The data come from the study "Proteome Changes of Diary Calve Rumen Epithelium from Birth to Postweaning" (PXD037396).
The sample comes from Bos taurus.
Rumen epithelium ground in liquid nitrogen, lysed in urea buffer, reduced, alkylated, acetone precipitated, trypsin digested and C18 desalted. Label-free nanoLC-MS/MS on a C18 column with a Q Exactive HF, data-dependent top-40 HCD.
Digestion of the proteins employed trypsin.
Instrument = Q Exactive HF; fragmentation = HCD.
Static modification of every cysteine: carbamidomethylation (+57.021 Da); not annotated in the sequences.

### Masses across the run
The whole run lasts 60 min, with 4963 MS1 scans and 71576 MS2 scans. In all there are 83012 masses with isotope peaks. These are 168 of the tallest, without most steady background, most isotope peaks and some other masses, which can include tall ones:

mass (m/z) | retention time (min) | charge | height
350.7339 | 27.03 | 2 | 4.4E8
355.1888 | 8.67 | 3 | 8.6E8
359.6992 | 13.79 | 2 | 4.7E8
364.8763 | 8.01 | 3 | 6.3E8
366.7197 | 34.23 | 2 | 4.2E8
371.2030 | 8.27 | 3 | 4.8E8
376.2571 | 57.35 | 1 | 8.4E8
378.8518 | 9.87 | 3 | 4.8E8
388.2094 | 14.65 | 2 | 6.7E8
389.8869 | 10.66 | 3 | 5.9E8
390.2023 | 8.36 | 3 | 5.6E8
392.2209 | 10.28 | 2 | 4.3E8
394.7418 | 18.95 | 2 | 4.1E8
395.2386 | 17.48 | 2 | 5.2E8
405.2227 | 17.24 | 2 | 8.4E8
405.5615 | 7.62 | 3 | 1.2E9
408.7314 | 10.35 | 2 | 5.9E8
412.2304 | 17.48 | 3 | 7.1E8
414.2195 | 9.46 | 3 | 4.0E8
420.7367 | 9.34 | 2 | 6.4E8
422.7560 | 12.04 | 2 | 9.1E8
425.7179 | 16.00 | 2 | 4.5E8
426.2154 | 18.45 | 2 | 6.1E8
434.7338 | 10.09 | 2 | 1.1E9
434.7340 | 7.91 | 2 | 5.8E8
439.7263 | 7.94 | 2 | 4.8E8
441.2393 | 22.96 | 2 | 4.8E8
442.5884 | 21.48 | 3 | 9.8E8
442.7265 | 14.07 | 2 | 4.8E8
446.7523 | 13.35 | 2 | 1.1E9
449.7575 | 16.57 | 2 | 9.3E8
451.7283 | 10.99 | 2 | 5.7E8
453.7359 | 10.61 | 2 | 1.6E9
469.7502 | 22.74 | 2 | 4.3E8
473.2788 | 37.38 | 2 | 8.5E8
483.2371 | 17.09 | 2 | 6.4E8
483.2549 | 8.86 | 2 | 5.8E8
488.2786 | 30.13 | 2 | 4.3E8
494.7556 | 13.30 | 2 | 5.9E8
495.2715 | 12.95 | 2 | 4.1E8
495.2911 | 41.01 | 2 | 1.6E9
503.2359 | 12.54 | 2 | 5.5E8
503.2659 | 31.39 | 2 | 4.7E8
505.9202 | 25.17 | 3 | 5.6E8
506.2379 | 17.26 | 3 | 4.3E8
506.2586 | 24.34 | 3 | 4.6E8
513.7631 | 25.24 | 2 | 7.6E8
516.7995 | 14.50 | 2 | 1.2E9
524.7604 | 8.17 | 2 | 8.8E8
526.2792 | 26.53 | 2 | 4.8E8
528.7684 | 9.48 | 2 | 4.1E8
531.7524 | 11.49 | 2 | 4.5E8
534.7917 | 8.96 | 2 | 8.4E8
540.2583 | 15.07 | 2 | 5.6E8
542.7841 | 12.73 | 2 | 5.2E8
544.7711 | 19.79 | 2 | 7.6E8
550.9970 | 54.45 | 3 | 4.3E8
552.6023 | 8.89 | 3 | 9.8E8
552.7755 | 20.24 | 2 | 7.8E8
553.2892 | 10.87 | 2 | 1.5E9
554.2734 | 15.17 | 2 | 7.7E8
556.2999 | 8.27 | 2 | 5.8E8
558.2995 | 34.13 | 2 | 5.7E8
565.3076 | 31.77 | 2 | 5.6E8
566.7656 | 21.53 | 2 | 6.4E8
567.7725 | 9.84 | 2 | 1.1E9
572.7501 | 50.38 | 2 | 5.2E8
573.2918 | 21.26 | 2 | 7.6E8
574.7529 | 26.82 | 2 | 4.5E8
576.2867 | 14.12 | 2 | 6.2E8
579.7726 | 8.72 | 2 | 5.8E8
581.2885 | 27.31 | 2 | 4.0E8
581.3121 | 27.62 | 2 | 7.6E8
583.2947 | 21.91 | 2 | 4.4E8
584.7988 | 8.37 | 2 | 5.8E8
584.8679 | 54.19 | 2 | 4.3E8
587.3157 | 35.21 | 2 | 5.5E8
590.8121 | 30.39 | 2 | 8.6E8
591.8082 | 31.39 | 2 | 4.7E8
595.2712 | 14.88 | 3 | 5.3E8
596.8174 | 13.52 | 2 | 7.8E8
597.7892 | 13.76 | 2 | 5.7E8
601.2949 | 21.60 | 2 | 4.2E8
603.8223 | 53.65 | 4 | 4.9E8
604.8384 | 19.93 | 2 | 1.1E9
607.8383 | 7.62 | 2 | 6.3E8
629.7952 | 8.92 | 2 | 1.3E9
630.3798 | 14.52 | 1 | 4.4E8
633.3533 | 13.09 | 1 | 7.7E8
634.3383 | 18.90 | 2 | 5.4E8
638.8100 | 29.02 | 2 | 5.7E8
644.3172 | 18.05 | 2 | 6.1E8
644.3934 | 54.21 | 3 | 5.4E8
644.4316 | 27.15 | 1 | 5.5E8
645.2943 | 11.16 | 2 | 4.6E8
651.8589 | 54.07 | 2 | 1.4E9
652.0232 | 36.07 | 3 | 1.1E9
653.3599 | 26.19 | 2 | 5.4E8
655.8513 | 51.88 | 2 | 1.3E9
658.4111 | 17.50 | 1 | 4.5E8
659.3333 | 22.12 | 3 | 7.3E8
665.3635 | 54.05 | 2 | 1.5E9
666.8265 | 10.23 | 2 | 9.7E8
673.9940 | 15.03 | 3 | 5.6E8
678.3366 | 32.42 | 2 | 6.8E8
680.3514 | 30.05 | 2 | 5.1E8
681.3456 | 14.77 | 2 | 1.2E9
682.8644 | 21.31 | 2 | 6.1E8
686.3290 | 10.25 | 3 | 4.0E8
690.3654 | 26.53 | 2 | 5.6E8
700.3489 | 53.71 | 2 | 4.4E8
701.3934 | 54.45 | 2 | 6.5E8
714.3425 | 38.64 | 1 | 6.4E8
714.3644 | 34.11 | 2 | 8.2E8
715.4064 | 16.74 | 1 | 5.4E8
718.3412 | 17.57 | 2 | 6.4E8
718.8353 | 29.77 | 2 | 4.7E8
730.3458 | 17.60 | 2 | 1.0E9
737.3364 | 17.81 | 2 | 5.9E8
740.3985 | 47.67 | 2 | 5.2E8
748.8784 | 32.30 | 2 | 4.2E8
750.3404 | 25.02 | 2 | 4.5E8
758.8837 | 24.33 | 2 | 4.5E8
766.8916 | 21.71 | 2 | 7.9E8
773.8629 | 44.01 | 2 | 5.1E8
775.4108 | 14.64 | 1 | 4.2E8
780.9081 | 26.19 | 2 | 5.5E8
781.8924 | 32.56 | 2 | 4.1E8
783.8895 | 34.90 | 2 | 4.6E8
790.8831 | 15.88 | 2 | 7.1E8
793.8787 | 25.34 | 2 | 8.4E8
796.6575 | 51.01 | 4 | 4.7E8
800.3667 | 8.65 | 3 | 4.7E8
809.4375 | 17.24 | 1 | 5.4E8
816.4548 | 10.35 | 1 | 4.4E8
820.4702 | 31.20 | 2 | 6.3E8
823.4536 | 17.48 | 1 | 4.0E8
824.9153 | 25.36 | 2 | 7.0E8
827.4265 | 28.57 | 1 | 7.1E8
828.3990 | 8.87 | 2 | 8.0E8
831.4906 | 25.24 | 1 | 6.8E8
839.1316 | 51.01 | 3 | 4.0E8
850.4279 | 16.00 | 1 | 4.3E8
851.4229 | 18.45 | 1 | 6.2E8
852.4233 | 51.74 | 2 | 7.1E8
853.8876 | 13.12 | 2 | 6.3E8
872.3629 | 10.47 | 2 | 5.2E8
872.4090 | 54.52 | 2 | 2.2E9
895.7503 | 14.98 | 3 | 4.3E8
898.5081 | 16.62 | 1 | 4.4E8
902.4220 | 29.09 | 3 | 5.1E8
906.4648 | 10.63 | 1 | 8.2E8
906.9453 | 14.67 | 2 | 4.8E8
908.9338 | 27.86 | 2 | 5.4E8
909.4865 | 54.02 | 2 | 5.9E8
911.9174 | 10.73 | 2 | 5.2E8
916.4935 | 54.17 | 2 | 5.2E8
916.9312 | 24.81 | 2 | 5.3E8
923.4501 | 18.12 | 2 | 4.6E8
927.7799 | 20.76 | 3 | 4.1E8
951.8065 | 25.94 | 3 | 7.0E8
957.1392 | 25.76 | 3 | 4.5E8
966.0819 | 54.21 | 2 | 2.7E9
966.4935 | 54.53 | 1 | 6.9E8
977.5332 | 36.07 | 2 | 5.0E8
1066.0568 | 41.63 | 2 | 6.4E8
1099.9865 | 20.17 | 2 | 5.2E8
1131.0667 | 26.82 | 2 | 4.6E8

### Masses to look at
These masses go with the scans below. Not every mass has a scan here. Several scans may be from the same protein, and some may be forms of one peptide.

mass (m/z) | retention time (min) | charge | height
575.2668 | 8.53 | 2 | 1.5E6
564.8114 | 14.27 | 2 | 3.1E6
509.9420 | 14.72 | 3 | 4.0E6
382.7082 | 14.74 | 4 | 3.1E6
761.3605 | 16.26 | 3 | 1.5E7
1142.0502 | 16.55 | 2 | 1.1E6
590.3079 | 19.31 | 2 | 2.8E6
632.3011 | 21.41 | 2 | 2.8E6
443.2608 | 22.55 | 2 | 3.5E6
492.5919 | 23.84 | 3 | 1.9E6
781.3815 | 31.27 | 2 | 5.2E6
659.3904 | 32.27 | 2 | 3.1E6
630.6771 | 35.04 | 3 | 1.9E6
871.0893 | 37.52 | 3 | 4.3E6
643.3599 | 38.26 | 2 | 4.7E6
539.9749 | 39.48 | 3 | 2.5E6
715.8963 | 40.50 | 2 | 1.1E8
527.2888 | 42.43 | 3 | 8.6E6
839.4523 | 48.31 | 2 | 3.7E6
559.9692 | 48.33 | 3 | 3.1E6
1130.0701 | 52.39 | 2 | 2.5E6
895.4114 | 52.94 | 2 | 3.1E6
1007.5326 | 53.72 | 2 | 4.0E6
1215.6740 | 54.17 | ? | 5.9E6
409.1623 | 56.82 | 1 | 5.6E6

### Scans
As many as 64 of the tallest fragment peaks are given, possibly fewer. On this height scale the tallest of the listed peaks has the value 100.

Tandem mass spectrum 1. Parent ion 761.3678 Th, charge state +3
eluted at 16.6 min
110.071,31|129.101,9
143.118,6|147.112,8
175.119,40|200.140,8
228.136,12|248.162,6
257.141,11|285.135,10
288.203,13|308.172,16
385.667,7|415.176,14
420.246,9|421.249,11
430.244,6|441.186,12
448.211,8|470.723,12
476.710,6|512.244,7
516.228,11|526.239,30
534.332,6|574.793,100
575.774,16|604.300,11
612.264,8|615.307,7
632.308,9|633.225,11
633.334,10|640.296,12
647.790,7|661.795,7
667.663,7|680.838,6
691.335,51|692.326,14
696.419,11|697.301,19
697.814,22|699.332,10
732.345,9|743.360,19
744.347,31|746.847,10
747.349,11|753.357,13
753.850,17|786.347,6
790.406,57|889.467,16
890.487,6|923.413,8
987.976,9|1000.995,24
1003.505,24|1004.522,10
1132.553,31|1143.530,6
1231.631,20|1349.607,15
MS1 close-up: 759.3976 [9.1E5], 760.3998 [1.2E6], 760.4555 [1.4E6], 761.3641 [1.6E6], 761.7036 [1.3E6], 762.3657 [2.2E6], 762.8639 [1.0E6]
Putative IDs:
1. VAHNYNSHQVENVVSSSGPTR: 0.99
From: Laminin subunit beta 3 (LAMB3, F1MMK1)
Ions assigned: y1 = 175.119, y4 = 430.244, y6 = 604.300, y7 = 691.335, y8 = 790.406, y9 = 889.467, y10 = 1003.505, y11 = 1132.553, y12 = 1231.631, y18++ = 987.976, b3 = 308.172, b6 = 699.332, b7 = 786.347, b8 = 923.413, b9++ = 526.239, b10++ = 575.774, b11++ = 640.296, b13++ = 746.847, a2 = 143.118, QV-CO internal = 200.140, QV internal = 228.136, HNY internal = 415.176, immonium H = 110.071, b13++ 13C = 747.349

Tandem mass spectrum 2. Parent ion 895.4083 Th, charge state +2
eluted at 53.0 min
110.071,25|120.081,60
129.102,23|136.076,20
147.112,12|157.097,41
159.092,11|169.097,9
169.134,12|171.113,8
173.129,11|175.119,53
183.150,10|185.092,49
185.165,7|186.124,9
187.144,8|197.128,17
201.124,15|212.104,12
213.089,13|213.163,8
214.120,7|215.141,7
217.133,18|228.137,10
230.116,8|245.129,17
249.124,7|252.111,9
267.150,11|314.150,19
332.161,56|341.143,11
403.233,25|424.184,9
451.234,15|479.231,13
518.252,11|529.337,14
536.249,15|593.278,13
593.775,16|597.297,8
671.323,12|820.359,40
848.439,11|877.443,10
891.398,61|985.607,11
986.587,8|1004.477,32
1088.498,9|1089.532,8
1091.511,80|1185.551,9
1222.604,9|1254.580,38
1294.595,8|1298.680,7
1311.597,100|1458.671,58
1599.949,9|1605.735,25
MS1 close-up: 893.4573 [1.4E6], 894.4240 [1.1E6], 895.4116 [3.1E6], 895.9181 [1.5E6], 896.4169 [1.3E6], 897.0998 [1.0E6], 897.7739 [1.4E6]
Putative IDs:
1. SPFFGYSIAGNMDLDR: 0.99
From: Integrin alpha-6 (ITGA6, A0AAA9SAT9)
Ions assigned: y1 = 175.119, y3 = 403.233, y4 = 518.252, y7 = 820.359, y8 = 891.398, y9 = 1004.477, y10 = 1091.511, y11 = 1254.580, y12 = 1311.597, y13 = 1458.671, y14 = 1605.735, b2 = 185.092, b3 = 332.161, b4 = 479.231, b5 = 536.249, b3-H2O = 314.150, a2 = 157.097, a4 = 451.234, SI-CO internal = 173.129, SI internal = 201.124, PF-CO internal = 217.133, PF internal = 245.129, immonium F = 120.081, immonium Y = 136.076

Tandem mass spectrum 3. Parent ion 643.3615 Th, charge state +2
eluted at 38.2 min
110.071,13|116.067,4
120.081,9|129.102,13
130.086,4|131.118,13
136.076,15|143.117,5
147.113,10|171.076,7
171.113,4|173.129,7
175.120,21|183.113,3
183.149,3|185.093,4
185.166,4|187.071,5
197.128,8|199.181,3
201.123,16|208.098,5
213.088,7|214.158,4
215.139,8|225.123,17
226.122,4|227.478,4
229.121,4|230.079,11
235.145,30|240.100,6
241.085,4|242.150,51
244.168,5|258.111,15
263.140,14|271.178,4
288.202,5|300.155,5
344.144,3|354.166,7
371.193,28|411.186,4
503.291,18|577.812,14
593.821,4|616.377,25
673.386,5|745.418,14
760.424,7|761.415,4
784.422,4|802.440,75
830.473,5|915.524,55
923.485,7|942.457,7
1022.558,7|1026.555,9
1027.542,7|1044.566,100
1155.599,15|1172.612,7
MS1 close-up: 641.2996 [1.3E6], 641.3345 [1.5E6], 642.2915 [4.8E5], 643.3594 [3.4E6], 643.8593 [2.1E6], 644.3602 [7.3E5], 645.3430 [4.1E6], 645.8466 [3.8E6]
Putative IDs:
1. IQELGEITNLR: 0.99
From: Laminin subunit beta 3 (LAMB3, F1MMK1)
Ions assigned: y1 = 175.120, y2 = 288.202, y4 = 503.291, y5 = 616.377, y6 = 745.418, y7 = 802.440, y8 = 915.524, y9 = 1044.566, b2 = 242.150, b3 = 371.193, y2-NH3 = 271.178, y9-H2O = 1026.555, y9-NH3 = 1027.542, y10-NH3 = 1155.599, y10-H2O++ = 577.812, b2-NH3 = 225.123, b3-NH3 = 354.166, LG-CO internal = 143.117, LG internal = 171.113, GE internal = 187.071, IT-H2O internal = 197.128, IT internal = 215.139, ELG internal = 300.155

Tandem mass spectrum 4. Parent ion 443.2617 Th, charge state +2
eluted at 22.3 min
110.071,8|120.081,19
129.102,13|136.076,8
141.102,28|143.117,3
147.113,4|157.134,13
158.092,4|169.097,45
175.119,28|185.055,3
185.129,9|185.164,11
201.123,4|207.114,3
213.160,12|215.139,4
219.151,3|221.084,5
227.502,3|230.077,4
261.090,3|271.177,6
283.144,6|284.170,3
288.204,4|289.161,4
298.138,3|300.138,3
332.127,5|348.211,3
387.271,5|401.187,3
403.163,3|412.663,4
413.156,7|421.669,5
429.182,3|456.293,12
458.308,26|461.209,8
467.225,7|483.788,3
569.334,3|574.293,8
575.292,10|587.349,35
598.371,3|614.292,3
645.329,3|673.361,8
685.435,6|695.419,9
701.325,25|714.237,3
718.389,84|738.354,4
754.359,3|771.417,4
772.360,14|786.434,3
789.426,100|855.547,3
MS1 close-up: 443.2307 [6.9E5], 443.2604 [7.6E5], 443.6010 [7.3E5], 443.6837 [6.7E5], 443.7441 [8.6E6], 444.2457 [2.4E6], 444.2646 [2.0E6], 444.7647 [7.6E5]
Putative IDs:
1. VLVIGN[Deamidated]GGR: 0.85
From: Trifunctional purine biosynthetic protein adenosine-3 (GART, Q59A32)
Ions assigned: y1 = 175.119, y3 = 289.161, y5 = 461.209, y6 = 574.293, y7 = 673.361, b2 = 213.160, y1-NH3 = 158.092, a2 = 185.164

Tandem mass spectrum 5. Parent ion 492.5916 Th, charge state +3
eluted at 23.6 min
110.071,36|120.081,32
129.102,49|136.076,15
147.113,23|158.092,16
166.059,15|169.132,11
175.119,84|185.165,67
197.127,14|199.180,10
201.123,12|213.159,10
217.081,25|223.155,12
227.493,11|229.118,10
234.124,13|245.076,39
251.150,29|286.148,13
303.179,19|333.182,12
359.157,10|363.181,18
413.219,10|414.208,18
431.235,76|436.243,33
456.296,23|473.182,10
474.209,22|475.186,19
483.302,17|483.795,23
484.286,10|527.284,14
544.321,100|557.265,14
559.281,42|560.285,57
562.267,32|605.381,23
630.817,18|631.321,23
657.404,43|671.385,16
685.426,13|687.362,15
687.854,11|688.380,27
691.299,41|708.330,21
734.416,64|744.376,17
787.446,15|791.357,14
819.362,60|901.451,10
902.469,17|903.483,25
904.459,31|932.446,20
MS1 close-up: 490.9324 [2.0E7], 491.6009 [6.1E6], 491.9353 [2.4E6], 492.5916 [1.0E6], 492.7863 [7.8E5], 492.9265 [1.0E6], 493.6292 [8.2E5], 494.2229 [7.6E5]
Putative IDs:
1. FREEEQLLQQR: 0.99
From: Trichohyalin (TCHH, A0A3Q1LZM5)
Ions assigned: y1 = 175.119, y2 = 303.179, y3 = 431.235, y4 = 544.321, y5 = 657.404, b4 = 562.267, b5 = 691.299, b6 = 819.362, b7 = 932.446, y1-NH3 = 158.092, y2-NH3 = 286.148, y3-NH3 = 414.208, immonium F = 120.081

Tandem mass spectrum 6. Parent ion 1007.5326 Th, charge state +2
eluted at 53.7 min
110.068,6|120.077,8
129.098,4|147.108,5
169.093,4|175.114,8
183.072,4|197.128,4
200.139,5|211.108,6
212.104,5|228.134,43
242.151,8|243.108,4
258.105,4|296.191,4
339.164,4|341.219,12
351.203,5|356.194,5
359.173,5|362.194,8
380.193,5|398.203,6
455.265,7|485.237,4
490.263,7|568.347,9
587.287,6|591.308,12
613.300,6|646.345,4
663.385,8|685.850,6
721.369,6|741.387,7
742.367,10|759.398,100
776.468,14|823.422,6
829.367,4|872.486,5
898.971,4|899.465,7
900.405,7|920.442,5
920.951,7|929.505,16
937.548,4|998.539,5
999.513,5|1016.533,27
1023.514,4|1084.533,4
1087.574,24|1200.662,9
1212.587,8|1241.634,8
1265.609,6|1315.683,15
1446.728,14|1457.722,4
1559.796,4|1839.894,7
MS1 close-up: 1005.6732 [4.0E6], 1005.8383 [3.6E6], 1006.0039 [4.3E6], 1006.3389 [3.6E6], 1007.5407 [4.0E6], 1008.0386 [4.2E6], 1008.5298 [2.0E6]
Putative IDs:
1. VQLNLMDLASGIPATQSQK: 0.99
From: Laminin subunit beta 3 (LAMB3, F1MMK1)
Ions assigned: y4 = 490.263, y5 = 591.308, y7 = 759.398, y8 = 872.486, y9 = 929.505, y10 = 1016.533, y11 = 1087.574, y12 = 1200.662, y13 = 1315.683, y14 = 1446.728, y15 = 1559.796, b2 = 228.134, b3 = 341.219, b4 = 455.265, b5 = 568.347, b9 = 998.539, y7-H2O = 741.387, y7-NH3 = 742.367, y10-NH3 = 999.513, b2-NH3 = 211.108, a2 = 200.139, QL internal = 242.151, QLN internal = 356.194, NLM internal = 359.173, PATQ internal = 398.203, PATQS internal = 485.237

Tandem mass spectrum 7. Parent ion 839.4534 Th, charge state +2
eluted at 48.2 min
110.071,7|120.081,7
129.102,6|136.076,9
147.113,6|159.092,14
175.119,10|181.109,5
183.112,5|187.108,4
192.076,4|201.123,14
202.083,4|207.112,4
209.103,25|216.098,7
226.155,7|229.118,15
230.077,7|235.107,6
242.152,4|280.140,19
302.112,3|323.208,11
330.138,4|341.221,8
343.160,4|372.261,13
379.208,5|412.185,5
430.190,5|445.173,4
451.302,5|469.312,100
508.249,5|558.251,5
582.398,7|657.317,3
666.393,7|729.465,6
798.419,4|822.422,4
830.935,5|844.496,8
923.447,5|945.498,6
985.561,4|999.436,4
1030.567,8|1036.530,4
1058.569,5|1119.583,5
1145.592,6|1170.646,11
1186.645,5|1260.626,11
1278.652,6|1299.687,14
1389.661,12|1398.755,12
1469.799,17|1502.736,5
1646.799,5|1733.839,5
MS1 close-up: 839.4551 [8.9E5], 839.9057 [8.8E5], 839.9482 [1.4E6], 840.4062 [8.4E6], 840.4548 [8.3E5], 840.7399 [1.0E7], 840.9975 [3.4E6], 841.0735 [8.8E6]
Putative IDs:
1. AHAVEGQVEEVLGALR: 0.90
From: Laminin subunit beta 3 (LAMB3, F1MMK1)
Ions assigned: y1 = 175.119, y9 = 985.561, y11 = 1170.646, y12 = 1299.687, y13 = 1398.755, y14 = 1469.799, b2 = 209.103, b3 = 280.140, b4 = 379.208, b5 = 508.249, a2 = 181.109, parent-NH3++ = 830.935, immonium H = 110.071

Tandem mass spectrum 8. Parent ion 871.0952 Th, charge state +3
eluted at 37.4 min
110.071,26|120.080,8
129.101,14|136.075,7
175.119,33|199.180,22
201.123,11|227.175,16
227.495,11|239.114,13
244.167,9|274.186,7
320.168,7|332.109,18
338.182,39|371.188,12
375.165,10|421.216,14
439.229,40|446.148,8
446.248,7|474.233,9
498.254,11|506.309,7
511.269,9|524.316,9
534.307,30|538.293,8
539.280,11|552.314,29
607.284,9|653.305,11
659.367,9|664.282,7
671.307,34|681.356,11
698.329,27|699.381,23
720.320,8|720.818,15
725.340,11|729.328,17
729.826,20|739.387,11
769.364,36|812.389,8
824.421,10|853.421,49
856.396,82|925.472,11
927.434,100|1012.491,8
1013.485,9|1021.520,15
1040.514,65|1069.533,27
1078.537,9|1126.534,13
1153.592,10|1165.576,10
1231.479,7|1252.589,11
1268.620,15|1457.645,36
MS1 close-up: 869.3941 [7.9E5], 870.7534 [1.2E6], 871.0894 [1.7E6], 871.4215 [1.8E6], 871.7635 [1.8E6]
Putative IDs:
1. MKDVPGFLQQSQSSGPGQAAVWHR: 0.90
From: 26S proteasome non-ATPase regulatory subunit 13 (PSMD13, Q5E964)
Ions assigned: y1 = 175.119, y3 = 498.254, y6 = 739.387, y9 = 1021.520, y9++ = 511.269, y10 = 1078.537, y11 = 1165.576, y12 = 1252.589, y20++ = 1069.533, b3 = 375.165, b4 = 474.233, y14-H2O++ = 725.340, y16-H2O++ = 853.421, y19-NH3++ = 1012.491, immonium H = 110.071, immonium F = 120.080
Likely also present: LLTSHTGNTSNSEDILASACYTVR, charge 3, m/z 870.76; its peaks: b2 = 227.175, y2 = 274.186, y4 = 538.293, y6 = 769.364, b8 = 824.421, y9 = 1040.514, b11 = 1126.534, y10 = 1153.592, y11 = 1268.620, b14 = 1457.645

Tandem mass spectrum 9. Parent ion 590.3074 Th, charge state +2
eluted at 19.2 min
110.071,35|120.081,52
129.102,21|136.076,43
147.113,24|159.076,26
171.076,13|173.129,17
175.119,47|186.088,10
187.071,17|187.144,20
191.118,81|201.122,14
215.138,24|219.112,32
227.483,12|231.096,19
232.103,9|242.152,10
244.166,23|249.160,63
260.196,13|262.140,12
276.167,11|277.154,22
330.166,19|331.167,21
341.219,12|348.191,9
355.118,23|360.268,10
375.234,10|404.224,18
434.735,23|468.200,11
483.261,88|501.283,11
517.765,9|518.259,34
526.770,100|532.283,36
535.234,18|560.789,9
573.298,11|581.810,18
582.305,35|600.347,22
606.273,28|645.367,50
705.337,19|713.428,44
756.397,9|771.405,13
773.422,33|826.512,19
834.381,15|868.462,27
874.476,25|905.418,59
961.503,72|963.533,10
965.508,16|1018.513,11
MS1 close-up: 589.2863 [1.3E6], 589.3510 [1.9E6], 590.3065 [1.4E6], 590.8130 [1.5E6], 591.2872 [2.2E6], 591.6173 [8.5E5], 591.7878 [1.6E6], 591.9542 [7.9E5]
Putative IDs:
1. AFSTQLQQTR: 0.99
From: Laminin subunit beta 3 (LAMB3, F1MMK1)
Ions assigned: y1 = 175.119, y2 = 276.167, y3 = 404.224, y4 = 532.283, y5 = 645.367, y6 = 773.422, y7 = 874.476, y8 = 961.503, b2 = 219.112, y6-NH3 = 756.397, a2 = 191.118, immonium F = 120.081
Likely also present: YLAEVATGDDK, charge 2, m/z 591.29; its peaks: y1 = 147.113, y2 = 262.140, b2 = 277.154, b3 = 348.191, y5 = 535.234, y6 = 606.273, y7 = 705.337, y8 = 834.381, y9 = 905.418

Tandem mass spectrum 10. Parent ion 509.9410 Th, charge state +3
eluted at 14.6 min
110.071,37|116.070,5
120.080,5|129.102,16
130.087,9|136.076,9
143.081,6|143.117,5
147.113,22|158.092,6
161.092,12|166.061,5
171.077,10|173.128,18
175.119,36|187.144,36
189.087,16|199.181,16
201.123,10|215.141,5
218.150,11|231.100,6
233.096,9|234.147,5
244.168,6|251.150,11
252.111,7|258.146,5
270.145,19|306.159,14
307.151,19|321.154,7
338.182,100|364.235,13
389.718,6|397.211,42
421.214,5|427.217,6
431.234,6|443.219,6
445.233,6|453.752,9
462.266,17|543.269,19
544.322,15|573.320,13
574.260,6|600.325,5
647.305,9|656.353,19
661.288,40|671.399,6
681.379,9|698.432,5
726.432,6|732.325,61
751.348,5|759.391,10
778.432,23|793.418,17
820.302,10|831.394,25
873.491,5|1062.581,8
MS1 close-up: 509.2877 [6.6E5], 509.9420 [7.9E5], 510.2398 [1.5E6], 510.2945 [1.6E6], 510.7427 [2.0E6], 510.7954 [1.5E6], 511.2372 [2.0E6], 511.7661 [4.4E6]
Putative IDs:
1. TINHGNLPHLQQR: 0.99
From: V-set and immunoglobulin domain containing 8 (VSIG8, E1BBP5)
Ions assigned: y1 = 175.119, y3 = 431.234, y4 = 544.322, y5 = 681.379, y6 = 778.432, y6++ = 389.718, y9 = 1062.581, y10++ = 600.325, b2 = 215.141, y1-NH3 = 158.092, a2 = 187.144, immonium H = 110.071
Likely also present: LLHLGHMAK, charge 2, m/z 510.30; its peaks: y1 = 147.113, y2 = 218.150, b3 = 364.235, y5 = 543.269, y6 = 656.353, b6 = 671.399, y7 = 793.418

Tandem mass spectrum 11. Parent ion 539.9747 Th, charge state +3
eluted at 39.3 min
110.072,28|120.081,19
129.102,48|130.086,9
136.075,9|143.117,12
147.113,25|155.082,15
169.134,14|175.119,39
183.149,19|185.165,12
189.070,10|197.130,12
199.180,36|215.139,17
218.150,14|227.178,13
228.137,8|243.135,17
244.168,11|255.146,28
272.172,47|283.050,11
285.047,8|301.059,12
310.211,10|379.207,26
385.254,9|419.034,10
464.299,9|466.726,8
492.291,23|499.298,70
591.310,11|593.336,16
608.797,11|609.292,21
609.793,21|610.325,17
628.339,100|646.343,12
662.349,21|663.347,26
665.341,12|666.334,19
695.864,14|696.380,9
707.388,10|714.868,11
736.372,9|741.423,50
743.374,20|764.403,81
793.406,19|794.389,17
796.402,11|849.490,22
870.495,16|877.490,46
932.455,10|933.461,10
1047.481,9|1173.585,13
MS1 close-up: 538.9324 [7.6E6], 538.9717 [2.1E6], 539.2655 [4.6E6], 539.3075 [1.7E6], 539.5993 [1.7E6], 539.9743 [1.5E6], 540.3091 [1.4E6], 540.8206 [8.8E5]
Putative IDs:
1. AVAHITGGGLLENIPR: 0.99
From: Trifunctional purine biosynthetic protein adenosine-3 (GART, Q59A32)
Ions assigned: y1 = 175.119, y2 = 272.172, y3 = 385.254, y4 = 499.298, y5 = 628.339, y6 = 741.423, b4 = 379.207, b5 = 492.291, b6 = 593.336, b8 = 707.388, b9 = 764.403, b10 = 877.490, y2-NH3 = 255.146, y5-H2O = 610.325, a2 = 143.117, a5 = 464.299, a10 = 849.490, IT-H2O internal = 197.130, IT internal = 215.139, LE internal = 243.135, immonium H = 110.072

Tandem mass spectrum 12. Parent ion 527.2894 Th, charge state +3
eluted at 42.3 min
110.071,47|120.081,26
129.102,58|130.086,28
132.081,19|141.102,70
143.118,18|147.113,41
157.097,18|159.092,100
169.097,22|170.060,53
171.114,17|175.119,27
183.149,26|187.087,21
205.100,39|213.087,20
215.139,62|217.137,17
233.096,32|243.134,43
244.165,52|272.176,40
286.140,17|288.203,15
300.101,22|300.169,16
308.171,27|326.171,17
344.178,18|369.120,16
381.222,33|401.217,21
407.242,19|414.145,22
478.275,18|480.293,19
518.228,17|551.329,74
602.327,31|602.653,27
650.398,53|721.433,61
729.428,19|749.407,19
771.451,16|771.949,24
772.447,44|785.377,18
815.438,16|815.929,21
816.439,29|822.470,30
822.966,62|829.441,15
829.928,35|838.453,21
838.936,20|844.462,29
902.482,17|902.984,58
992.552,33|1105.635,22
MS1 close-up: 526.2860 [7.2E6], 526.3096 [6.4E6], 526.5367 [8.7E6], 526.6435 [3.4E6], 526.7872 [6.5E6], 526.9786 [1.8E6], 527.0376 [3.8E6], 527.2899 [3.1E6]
Putative IDs:
1. IETMLGDVAVAVHPK: 0.99
From: Valine--tRNA ligase (VARS1, E1BLV6)
Ions assigned: y1 = 147.113, y2 = 244.165, y3 = 381.222, y4 = 480.293, y5 = 551.329, y6 = 650.398, y7 = 721.433, y10 = 992.552, y11 = 1105.635, b2 = 243.134, b3 = 344.178, y1-H2O = 129.102, y1-NH3 = 130.086, b3-H2O = 326.171, a2 = 215.139, LGD internal = 286.140, AVH internal = 308.171, VAVH internal = 407.242, immonium H = 110.071

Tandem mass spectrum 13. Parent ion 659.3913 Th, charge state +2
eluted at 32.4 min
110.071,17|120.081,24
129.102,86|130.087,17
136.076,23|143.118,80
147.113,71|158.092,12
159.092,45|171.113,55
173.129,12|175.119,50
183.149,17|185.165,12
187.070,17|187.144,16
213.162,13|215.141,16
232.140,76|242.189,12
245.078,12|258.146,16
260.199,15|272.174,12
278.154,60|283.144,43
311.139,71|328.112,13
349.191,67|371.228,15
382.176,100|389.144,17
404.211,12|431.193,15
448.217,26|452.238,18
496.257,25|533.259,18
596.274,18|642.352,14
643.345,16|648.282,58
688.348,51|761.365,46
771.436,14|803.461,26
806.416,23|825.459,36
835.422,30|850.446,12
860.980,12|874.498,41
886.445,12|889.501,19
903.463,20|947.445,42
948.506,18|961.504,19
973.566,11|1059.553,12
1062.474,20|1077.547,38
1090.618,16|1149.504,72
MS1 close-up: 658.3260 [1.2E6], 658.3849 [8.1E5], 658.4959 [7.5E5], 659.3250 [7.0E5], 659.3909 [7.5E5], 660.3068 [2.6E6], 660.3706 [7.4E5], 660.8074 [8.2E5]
Putative IDs:
1. KVVAFSPVTELK: 0.90
From: ATP-dependent 6-phosphofructokinase, liver type (PFKL, A1A4J1)
Ions assigned: y1 = 147.113, y2 = 260.199, y10 = 1090.618, y1-H2O = 129.102, y1-NH3 = 130.087, y3-H2O = 371.228, y8-NH3++ = 452.238, immonium F = 120.081

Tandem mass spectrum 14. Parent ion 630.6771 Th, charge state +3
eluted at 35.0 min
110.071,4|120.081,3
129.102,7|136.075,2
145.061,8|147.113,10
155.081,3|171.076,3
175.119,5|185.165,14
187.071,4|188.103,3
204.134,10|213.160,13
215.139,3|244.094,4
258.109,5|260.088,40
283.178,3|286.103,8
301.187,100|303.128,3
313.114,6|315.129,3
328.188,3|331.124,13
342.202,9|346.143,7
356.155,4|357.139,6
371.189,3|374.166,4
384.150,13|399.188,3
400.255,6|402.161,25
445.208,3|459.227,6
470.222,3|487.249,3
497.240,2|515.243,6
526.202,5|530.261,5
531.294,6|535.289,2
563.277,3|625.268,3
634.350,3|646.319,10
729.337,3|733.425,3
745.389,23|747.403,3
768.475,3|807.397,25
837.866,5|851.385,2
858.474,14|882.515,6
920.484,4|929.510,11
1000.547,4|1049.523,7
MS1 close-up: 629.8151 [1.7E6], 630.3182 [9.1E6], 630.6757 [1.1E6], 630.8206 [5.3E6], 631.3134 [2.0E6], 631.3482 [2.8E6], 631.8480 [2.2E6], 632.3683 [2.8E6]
Putative IDs:
1. LEQQVAGGPGAGGPQLAALR: 0.60
From: Laminin subunit beta 3 (LAMB3, F1MMK1), if the peptide is right
Ions assigned: y1 = 175.119, y7 = 768.475, y9 = 882.515, b3 = 371.189, a2 = 215.139
Likely also present: IVEIPFNSTNK, charge 2, m/z 631.34; its peaks: y1 = 147.113, b2 = 213.160, b3 = 342.202, y5 = 563.277, y7 = 807.397, y8 = 920.484, y9 = 1049.523

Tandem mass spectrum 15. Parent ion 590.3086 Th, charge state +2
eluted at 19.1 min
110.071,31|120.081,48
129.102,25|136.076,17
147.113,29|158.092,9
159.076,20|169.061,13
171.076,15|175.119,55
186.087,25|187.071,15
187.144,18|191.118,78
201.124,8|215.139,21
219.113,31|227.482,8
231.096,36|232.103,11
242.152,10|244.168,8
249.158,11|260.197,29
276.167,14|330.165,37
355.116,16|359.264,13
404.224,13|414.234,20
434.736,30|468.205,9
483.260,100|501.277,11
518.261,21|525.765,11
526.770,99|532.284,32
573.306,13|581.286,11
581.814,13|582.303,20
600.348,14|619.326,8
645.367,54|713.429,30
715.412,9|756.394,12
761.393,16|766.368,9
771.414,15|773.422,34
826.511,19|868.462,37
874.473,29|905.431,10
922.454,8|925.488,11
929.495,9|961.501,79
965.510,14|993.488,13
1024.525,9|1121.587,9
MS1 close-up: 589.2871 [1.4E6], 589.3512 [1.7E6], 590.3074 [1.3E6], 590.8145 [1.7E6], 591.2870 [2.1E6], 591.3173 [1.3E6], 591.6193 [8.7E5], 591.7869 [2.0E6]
Same precursor as scan 9 and at about the same time. Shared peaks include scan 9's y1, y2, y3, y4, y5, y6, y7 and y8.
Putative IDs:
1. AFSTQLQQTR: 0.99
From: Laminin subunit beta 3 (LAMB3, F1MMK1)
Ions assigned: y1 = 175.119, y2 = 276.167, y3 = 404.224, y4 = 532.284, y5 = 645.367, y6 = 773.422, y7 = 874.473, y8 = 961.501, b2 = 219.113, y1-NH3 = 158.092, y6-NH3 = 756.394, a2 = 191.118, immonium F = 120.081

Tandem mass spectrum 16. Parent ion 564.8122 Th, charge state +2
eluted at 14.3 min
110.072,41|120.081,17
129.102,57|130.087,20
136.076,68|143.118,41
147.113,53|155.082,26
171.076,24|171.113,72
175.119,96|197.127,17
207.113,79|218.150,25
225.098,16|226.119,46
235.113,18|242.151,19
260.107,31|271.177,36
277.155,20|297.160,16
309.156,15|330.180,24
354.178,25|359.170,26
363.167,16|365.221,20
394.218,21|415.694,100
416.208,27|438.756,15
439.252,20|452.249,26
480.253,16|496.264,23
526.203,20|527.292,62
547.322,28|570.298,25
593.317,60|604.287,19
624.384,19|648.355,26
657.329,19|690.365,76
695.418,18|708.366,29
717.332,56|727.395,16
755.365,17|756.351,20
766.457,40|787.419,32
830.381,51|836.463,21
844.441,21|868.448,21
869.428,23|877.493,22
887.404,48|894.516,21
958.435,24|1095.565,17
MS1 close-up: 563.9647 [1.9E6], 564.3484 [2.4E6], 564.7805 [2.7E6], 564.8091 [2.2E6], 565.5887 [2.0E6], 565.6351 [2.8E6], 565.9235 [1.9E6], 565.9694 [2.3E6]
Putative IDs:
1. AYQAAHNLIK: 0.99
From: Cytosolic beta-glucosidase (GBA3, A0A3Q1M378)
Ions assigned: y1 = 147.113, y5 = 624.384, y6 = 695.418, y7 = 766.457, y8 = 894.516, b3 = 363.167, b8 = 869.428, y1-H2O = 129.102, y1-NH3 = 130.087, y8-NH3 = 877.493, y8-NH3++ = 439.252, a2 = 207.113, immonium H = 110.072, immonium Y = 136.076

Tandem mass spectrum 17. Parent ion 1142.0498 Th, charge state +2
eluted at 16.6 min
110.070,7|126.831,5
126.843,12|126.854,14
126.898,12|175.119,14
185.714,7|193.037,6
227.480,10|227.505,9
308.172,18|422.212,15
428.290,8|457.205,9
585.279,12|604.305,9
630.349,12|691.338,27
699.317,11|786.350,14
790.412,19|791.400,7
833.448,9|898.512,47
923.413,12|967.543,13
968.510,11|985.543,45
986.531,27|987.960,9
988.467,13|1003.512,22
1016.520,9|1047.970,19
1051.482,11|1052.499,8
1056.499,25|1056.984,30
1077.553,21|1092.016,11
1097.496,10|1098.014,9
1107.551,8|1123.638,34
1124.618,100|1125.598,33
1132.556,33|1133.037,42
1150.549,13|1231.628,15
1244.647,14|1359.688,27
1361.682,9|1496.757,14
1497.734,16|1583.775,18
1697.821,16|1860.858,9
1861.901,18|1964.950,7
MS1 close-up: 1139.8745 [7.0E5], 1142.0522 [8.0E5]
Putative IDs:
1. VAHNYNSHQVENVVSSSGPTR as its M+1 isotope: 0.99
From: Laminin subunit beta 3 (LAMB3, F1MMK1)
Ions assigned: y1 = 175.119, y6 = 604.305, y7 = 691.338, y8 = 790.412, y10 = 1003.512, y11 = 1132.556, y12 = 1231.628, y13 = 1359.688, y14 = 1496.757, y15 = 1583.775, y16 = 1697.821, y17 = 1860.858, y18++ = 987.960, y19++ = 1056.499, y20++ = 1092.016, b3 = 308.172, b4 = 422.212, b5 = 585.279, b6 = 699.317, b7 = 786.350, b8 = 923.413, b9 = 1051.482, b10 = 1150.549, y19-NH3++ = 1047.970, parent-NH3++ = 1133.037, immonium H = 110.070, y18++ 13C = 988.467

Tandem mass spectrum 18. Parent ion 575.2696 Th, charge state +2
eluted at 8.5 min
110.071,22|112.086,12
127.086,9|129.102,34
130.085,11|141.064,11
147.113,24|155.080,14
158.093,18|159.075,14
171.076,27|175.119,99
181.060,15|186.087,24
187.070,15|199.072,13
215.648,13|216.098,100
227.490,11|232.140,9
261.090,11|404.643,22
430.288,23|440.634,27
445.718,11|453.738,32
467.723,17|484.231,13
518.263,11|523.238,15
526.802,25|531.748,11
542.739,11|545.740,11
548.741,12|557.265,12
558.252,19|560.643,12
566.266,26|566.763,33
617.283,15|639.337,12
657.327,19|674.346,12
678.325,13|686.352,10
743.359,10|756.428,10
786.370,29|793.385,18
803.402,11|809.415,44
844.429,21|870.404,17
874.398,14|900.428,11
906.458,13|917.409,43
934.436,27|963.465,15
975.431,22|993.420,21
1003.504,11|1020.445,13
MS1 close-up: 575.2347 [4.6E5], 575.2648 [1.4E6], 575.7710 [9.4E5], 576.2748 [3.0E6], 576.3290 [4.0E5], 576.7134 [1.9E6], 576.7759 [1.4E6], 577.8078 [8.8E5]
Putative IDs:
1. SQMEEDVRR: 0.99
From: Laminin subunit beta 3 (LAMB3, F1MMK1)
Ions assigned: y1 = 175.119, y3 = 430.288, y5 = 674.346, y6 = 803.402, y7 = 934.436, y7++ = 467.723, y8++ = 531.748, b2 = 216.098, b8 = 975.431, y1-NH3 = 158.093, y5-NH3 = 657.327, y6-NH3 = 786.370, y7-NH3 = 917.409, y8-NH3++ = 523.238, b2-NH3 = 199.072, parent-H2O++ = 566.266, parent-NH3++ = 566.763, ME internal = 261.090, immonium R-NH3 = 112.086

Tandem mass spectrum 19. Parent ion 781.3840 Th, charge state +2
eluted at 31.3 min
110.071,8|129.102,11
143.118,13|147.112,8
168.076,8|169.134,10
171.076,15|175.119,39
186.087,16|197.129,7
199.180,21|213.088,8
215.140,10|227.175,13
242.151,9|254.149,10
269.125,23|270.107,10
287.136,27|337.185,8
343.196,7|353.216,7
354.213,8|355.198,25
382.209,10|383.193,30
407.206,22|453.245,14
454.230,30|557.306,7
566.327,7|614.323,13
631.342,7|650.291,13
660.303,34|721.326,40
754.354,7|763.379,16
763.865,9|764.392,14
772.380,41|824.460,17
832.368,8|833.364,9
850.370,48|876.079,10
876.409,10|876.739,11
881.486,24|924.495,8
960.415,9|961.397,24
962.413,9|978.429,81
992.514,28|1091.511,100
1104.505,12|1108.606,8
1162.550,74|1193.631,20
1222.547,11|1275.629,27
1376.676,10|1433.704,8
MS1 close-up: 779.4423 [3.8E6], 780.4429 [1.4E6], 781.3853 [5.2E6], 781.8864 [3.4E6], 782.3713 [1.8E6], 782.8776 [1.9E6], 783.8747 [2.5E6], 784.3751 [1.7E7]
Putative IDs:
1. QGTLALQEAQDTMR: 0.99
From: Laminin subunit beta 3 (LAMB3, F1MMK1)
Ions assigned: y1 = 175.119, y3 = 407.206, y5 = 650.291, y6 = 721.326, y7 = 850.370, y8 = 978.429, y9 = 1091.511, y10 = 1162.550, y11 = 1275.629, y12 = 1376.676, y13 = 1433.704, b2 = 186.087, b3 = 287.136, y7-H2O = 832.368, y8-H2O = 960.415, y8-NH3 = 961.397, b2-H2O = 168.076, b3-H2O = 269.125, b3-NH3 = 270.107, b4-H2O = 382.209, b4-NH3 = 383.193, b5-H2O = 453.245, b5-NH3 = 454.230, b6-H2O = 566.327, parent-H2O++ = 772.380, TL-H2O internal = 197.129, TL internal = 215.140, LQ internal = 242.151, GTLA internal = 343.196

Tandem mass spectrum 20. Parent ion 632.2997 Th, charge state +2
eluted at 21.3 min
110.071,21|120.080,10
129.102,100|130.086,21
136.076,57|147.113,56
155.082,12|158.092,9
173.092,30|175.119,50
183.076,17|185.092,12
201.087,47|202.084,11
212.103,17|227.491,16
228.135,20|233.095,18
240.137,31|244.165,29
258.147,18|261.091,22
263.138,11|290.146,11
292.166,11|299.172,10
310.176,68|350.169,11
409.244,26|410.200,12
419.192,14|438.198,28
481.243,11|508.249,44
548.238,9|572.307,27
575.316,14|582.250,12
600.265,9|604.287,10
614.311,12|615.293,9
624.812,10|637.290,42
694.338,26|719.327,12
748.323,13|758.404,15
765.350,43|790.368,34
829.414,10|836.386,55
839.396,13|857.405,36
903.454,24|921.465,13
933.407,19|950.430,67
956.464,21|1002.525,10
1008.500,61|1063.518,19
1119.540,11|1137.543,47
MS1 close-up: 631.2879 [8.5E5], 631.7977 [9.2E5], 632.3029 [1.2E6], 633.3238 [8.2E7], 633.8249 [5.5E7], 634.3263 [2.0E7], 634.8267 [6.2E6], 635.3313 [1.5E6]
Putative IDs:
1. EALNAQEGFER: 0.99
From: Laminin subunit beta 3 (LAMB3, F1MMK1)
Ions assigned: y1 = 175.119, y4 = 508.249, y5 = 637.290, y6 = 765.350, y7 = 836.386, y8 = 950.430, y9 = 1063.518, b2 = 201.087, y1-NH3 = 158.092, y6-NH3 = 748.323, y8-NH3 = 933.407, b2-H2O = 183.076, b4-H2O = 410.200, b5-H2O = 481.243, a2 = 173.092, ALN internal = 299.172, immonium F = 120.080

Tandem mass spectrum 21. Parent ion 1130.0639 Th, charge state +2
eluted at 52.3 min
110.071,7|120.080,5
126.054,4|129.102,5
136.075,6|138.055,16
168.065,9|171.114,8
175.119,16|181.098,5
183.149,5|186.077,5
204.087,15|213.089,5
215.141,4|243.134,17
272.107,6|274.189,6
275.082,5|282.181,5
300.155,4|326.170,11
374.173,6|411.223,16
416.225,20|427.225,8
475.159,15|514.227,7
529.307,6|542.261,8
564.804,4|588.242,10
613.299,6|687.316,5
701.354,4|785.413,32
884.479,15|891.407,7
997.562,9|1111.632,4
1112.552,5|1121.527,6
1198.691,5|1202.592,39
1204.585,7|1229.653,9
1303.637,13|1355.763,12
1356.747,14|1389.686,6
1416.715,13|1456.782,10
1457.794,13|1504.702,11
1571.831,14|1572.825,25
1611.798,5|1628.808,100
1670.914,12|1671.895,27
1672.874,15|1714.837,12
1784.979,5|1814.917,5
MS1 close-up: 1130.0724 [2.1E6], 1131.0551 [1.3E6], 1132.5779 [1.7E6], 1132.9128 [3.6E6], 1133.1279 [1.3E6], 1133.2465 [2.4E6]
Putative IDs:
1. LEMASVPDLTPTINQLCGGSR: 0.90
From: Laminin subunit beta 3 (LAMB3, F1MMK1)
Ions assigned: y1 = 175.119, y8 = 891.407, y11 = 1202.592, y12 = 1303.637, y13 = 1416.715, y15 = 1628.808, y17 = 1814.917, b2 = 243.134, b3 = 374.173, y15-NH3 = 1611.798, b5-H2O = 514.227, b6-H2O = 613.299, a2 = 215.141, parent-NH3++ = 1121.527, CGG internal = 275.082, TPT internal = 300.155, PDL internal = 326.170

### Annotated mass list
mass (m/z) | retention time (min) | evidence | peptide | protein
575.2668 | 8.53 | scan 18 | SQMEEDVRR | LAMB3
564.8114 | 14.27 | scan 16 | AYQAAHNLIK | GBA3
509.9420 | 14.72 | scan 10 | TINHGNLPHLQQR | VSIG8
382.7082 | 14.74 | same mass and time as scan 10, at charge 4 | TINHGNLPHLQQR | VSIG8
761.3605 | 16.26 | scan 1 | VAHNYNSHQVENVVSSSGPTR | LAMB3
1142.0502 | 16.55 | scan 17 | VAHNYNSHQVENVVSSSGPTR as its M+1 isotope | LAMB3
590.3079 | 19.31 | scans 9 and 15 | AFSTQLQQTR | LAMB3
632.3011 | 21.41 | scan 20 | EALNAQEGFER | LAMB3
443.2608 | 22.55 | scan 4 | VLVIGN[Deamidated]GGR | GART
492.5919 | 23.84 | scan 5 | FREEEQLLQQR | TCHH
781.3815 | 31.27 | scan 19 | QGTLALQEAQDTMR | LAMB3
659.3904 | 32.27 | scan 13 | KVVAFSPVTELK | PFKL
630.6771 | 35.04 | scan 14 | LEQQVAGGPGAGGPQLAALR (uncertain) | LAMB3, if the peptide is right
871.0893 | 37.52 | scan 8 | MKDVPGFLQQSQSSGPGQAAVWHR | PSMD13
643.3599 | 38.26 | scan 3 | IQELGEITNLR | LAMB3
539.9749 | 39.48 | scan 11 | AVAHITGGGLLENIPR | GART
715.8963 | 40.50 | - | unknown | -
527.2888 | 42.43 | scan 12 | IETMLGDVAVAVHPK | VARS1
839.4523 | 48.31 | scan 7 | AHAVEGQVEEVLGALR | LAMB3
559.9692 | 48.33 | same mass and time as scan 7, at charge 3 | AHAVEGQVEEVLGALR | LAMB3
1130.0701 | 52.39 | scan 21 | LEMASVPDLTPTINQLCGGSR | LAMB3
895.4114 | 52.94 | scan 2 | SPFFGYSIAGNMDLDR | ITGA6
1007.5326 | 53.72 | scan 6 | VQLNLMDLASGIPATQSQK | LAMB3
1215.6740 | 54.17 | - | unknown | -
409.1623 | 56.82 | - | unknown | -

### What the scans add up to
- Scans 1, 3, 6, 7, 9, 15, 17, 18, 19, 20 and 21: 9 peptides of Laminin subunit beta 3 (LAMB3, F1MMK1). These scans cover residues 73-93, 189-218, 772-792, 841-850, 879-887, 973-1002 and 1070-1080 of its 1172 residues. Scan 14 may belong here too.
- Scans 4 and 11: 2 peptides of Trifunctional purine biosynthetic protein adenosine-3 (GART, Q59A32). These scans cover residues 5-13 and 677-692 of its 1010 residues.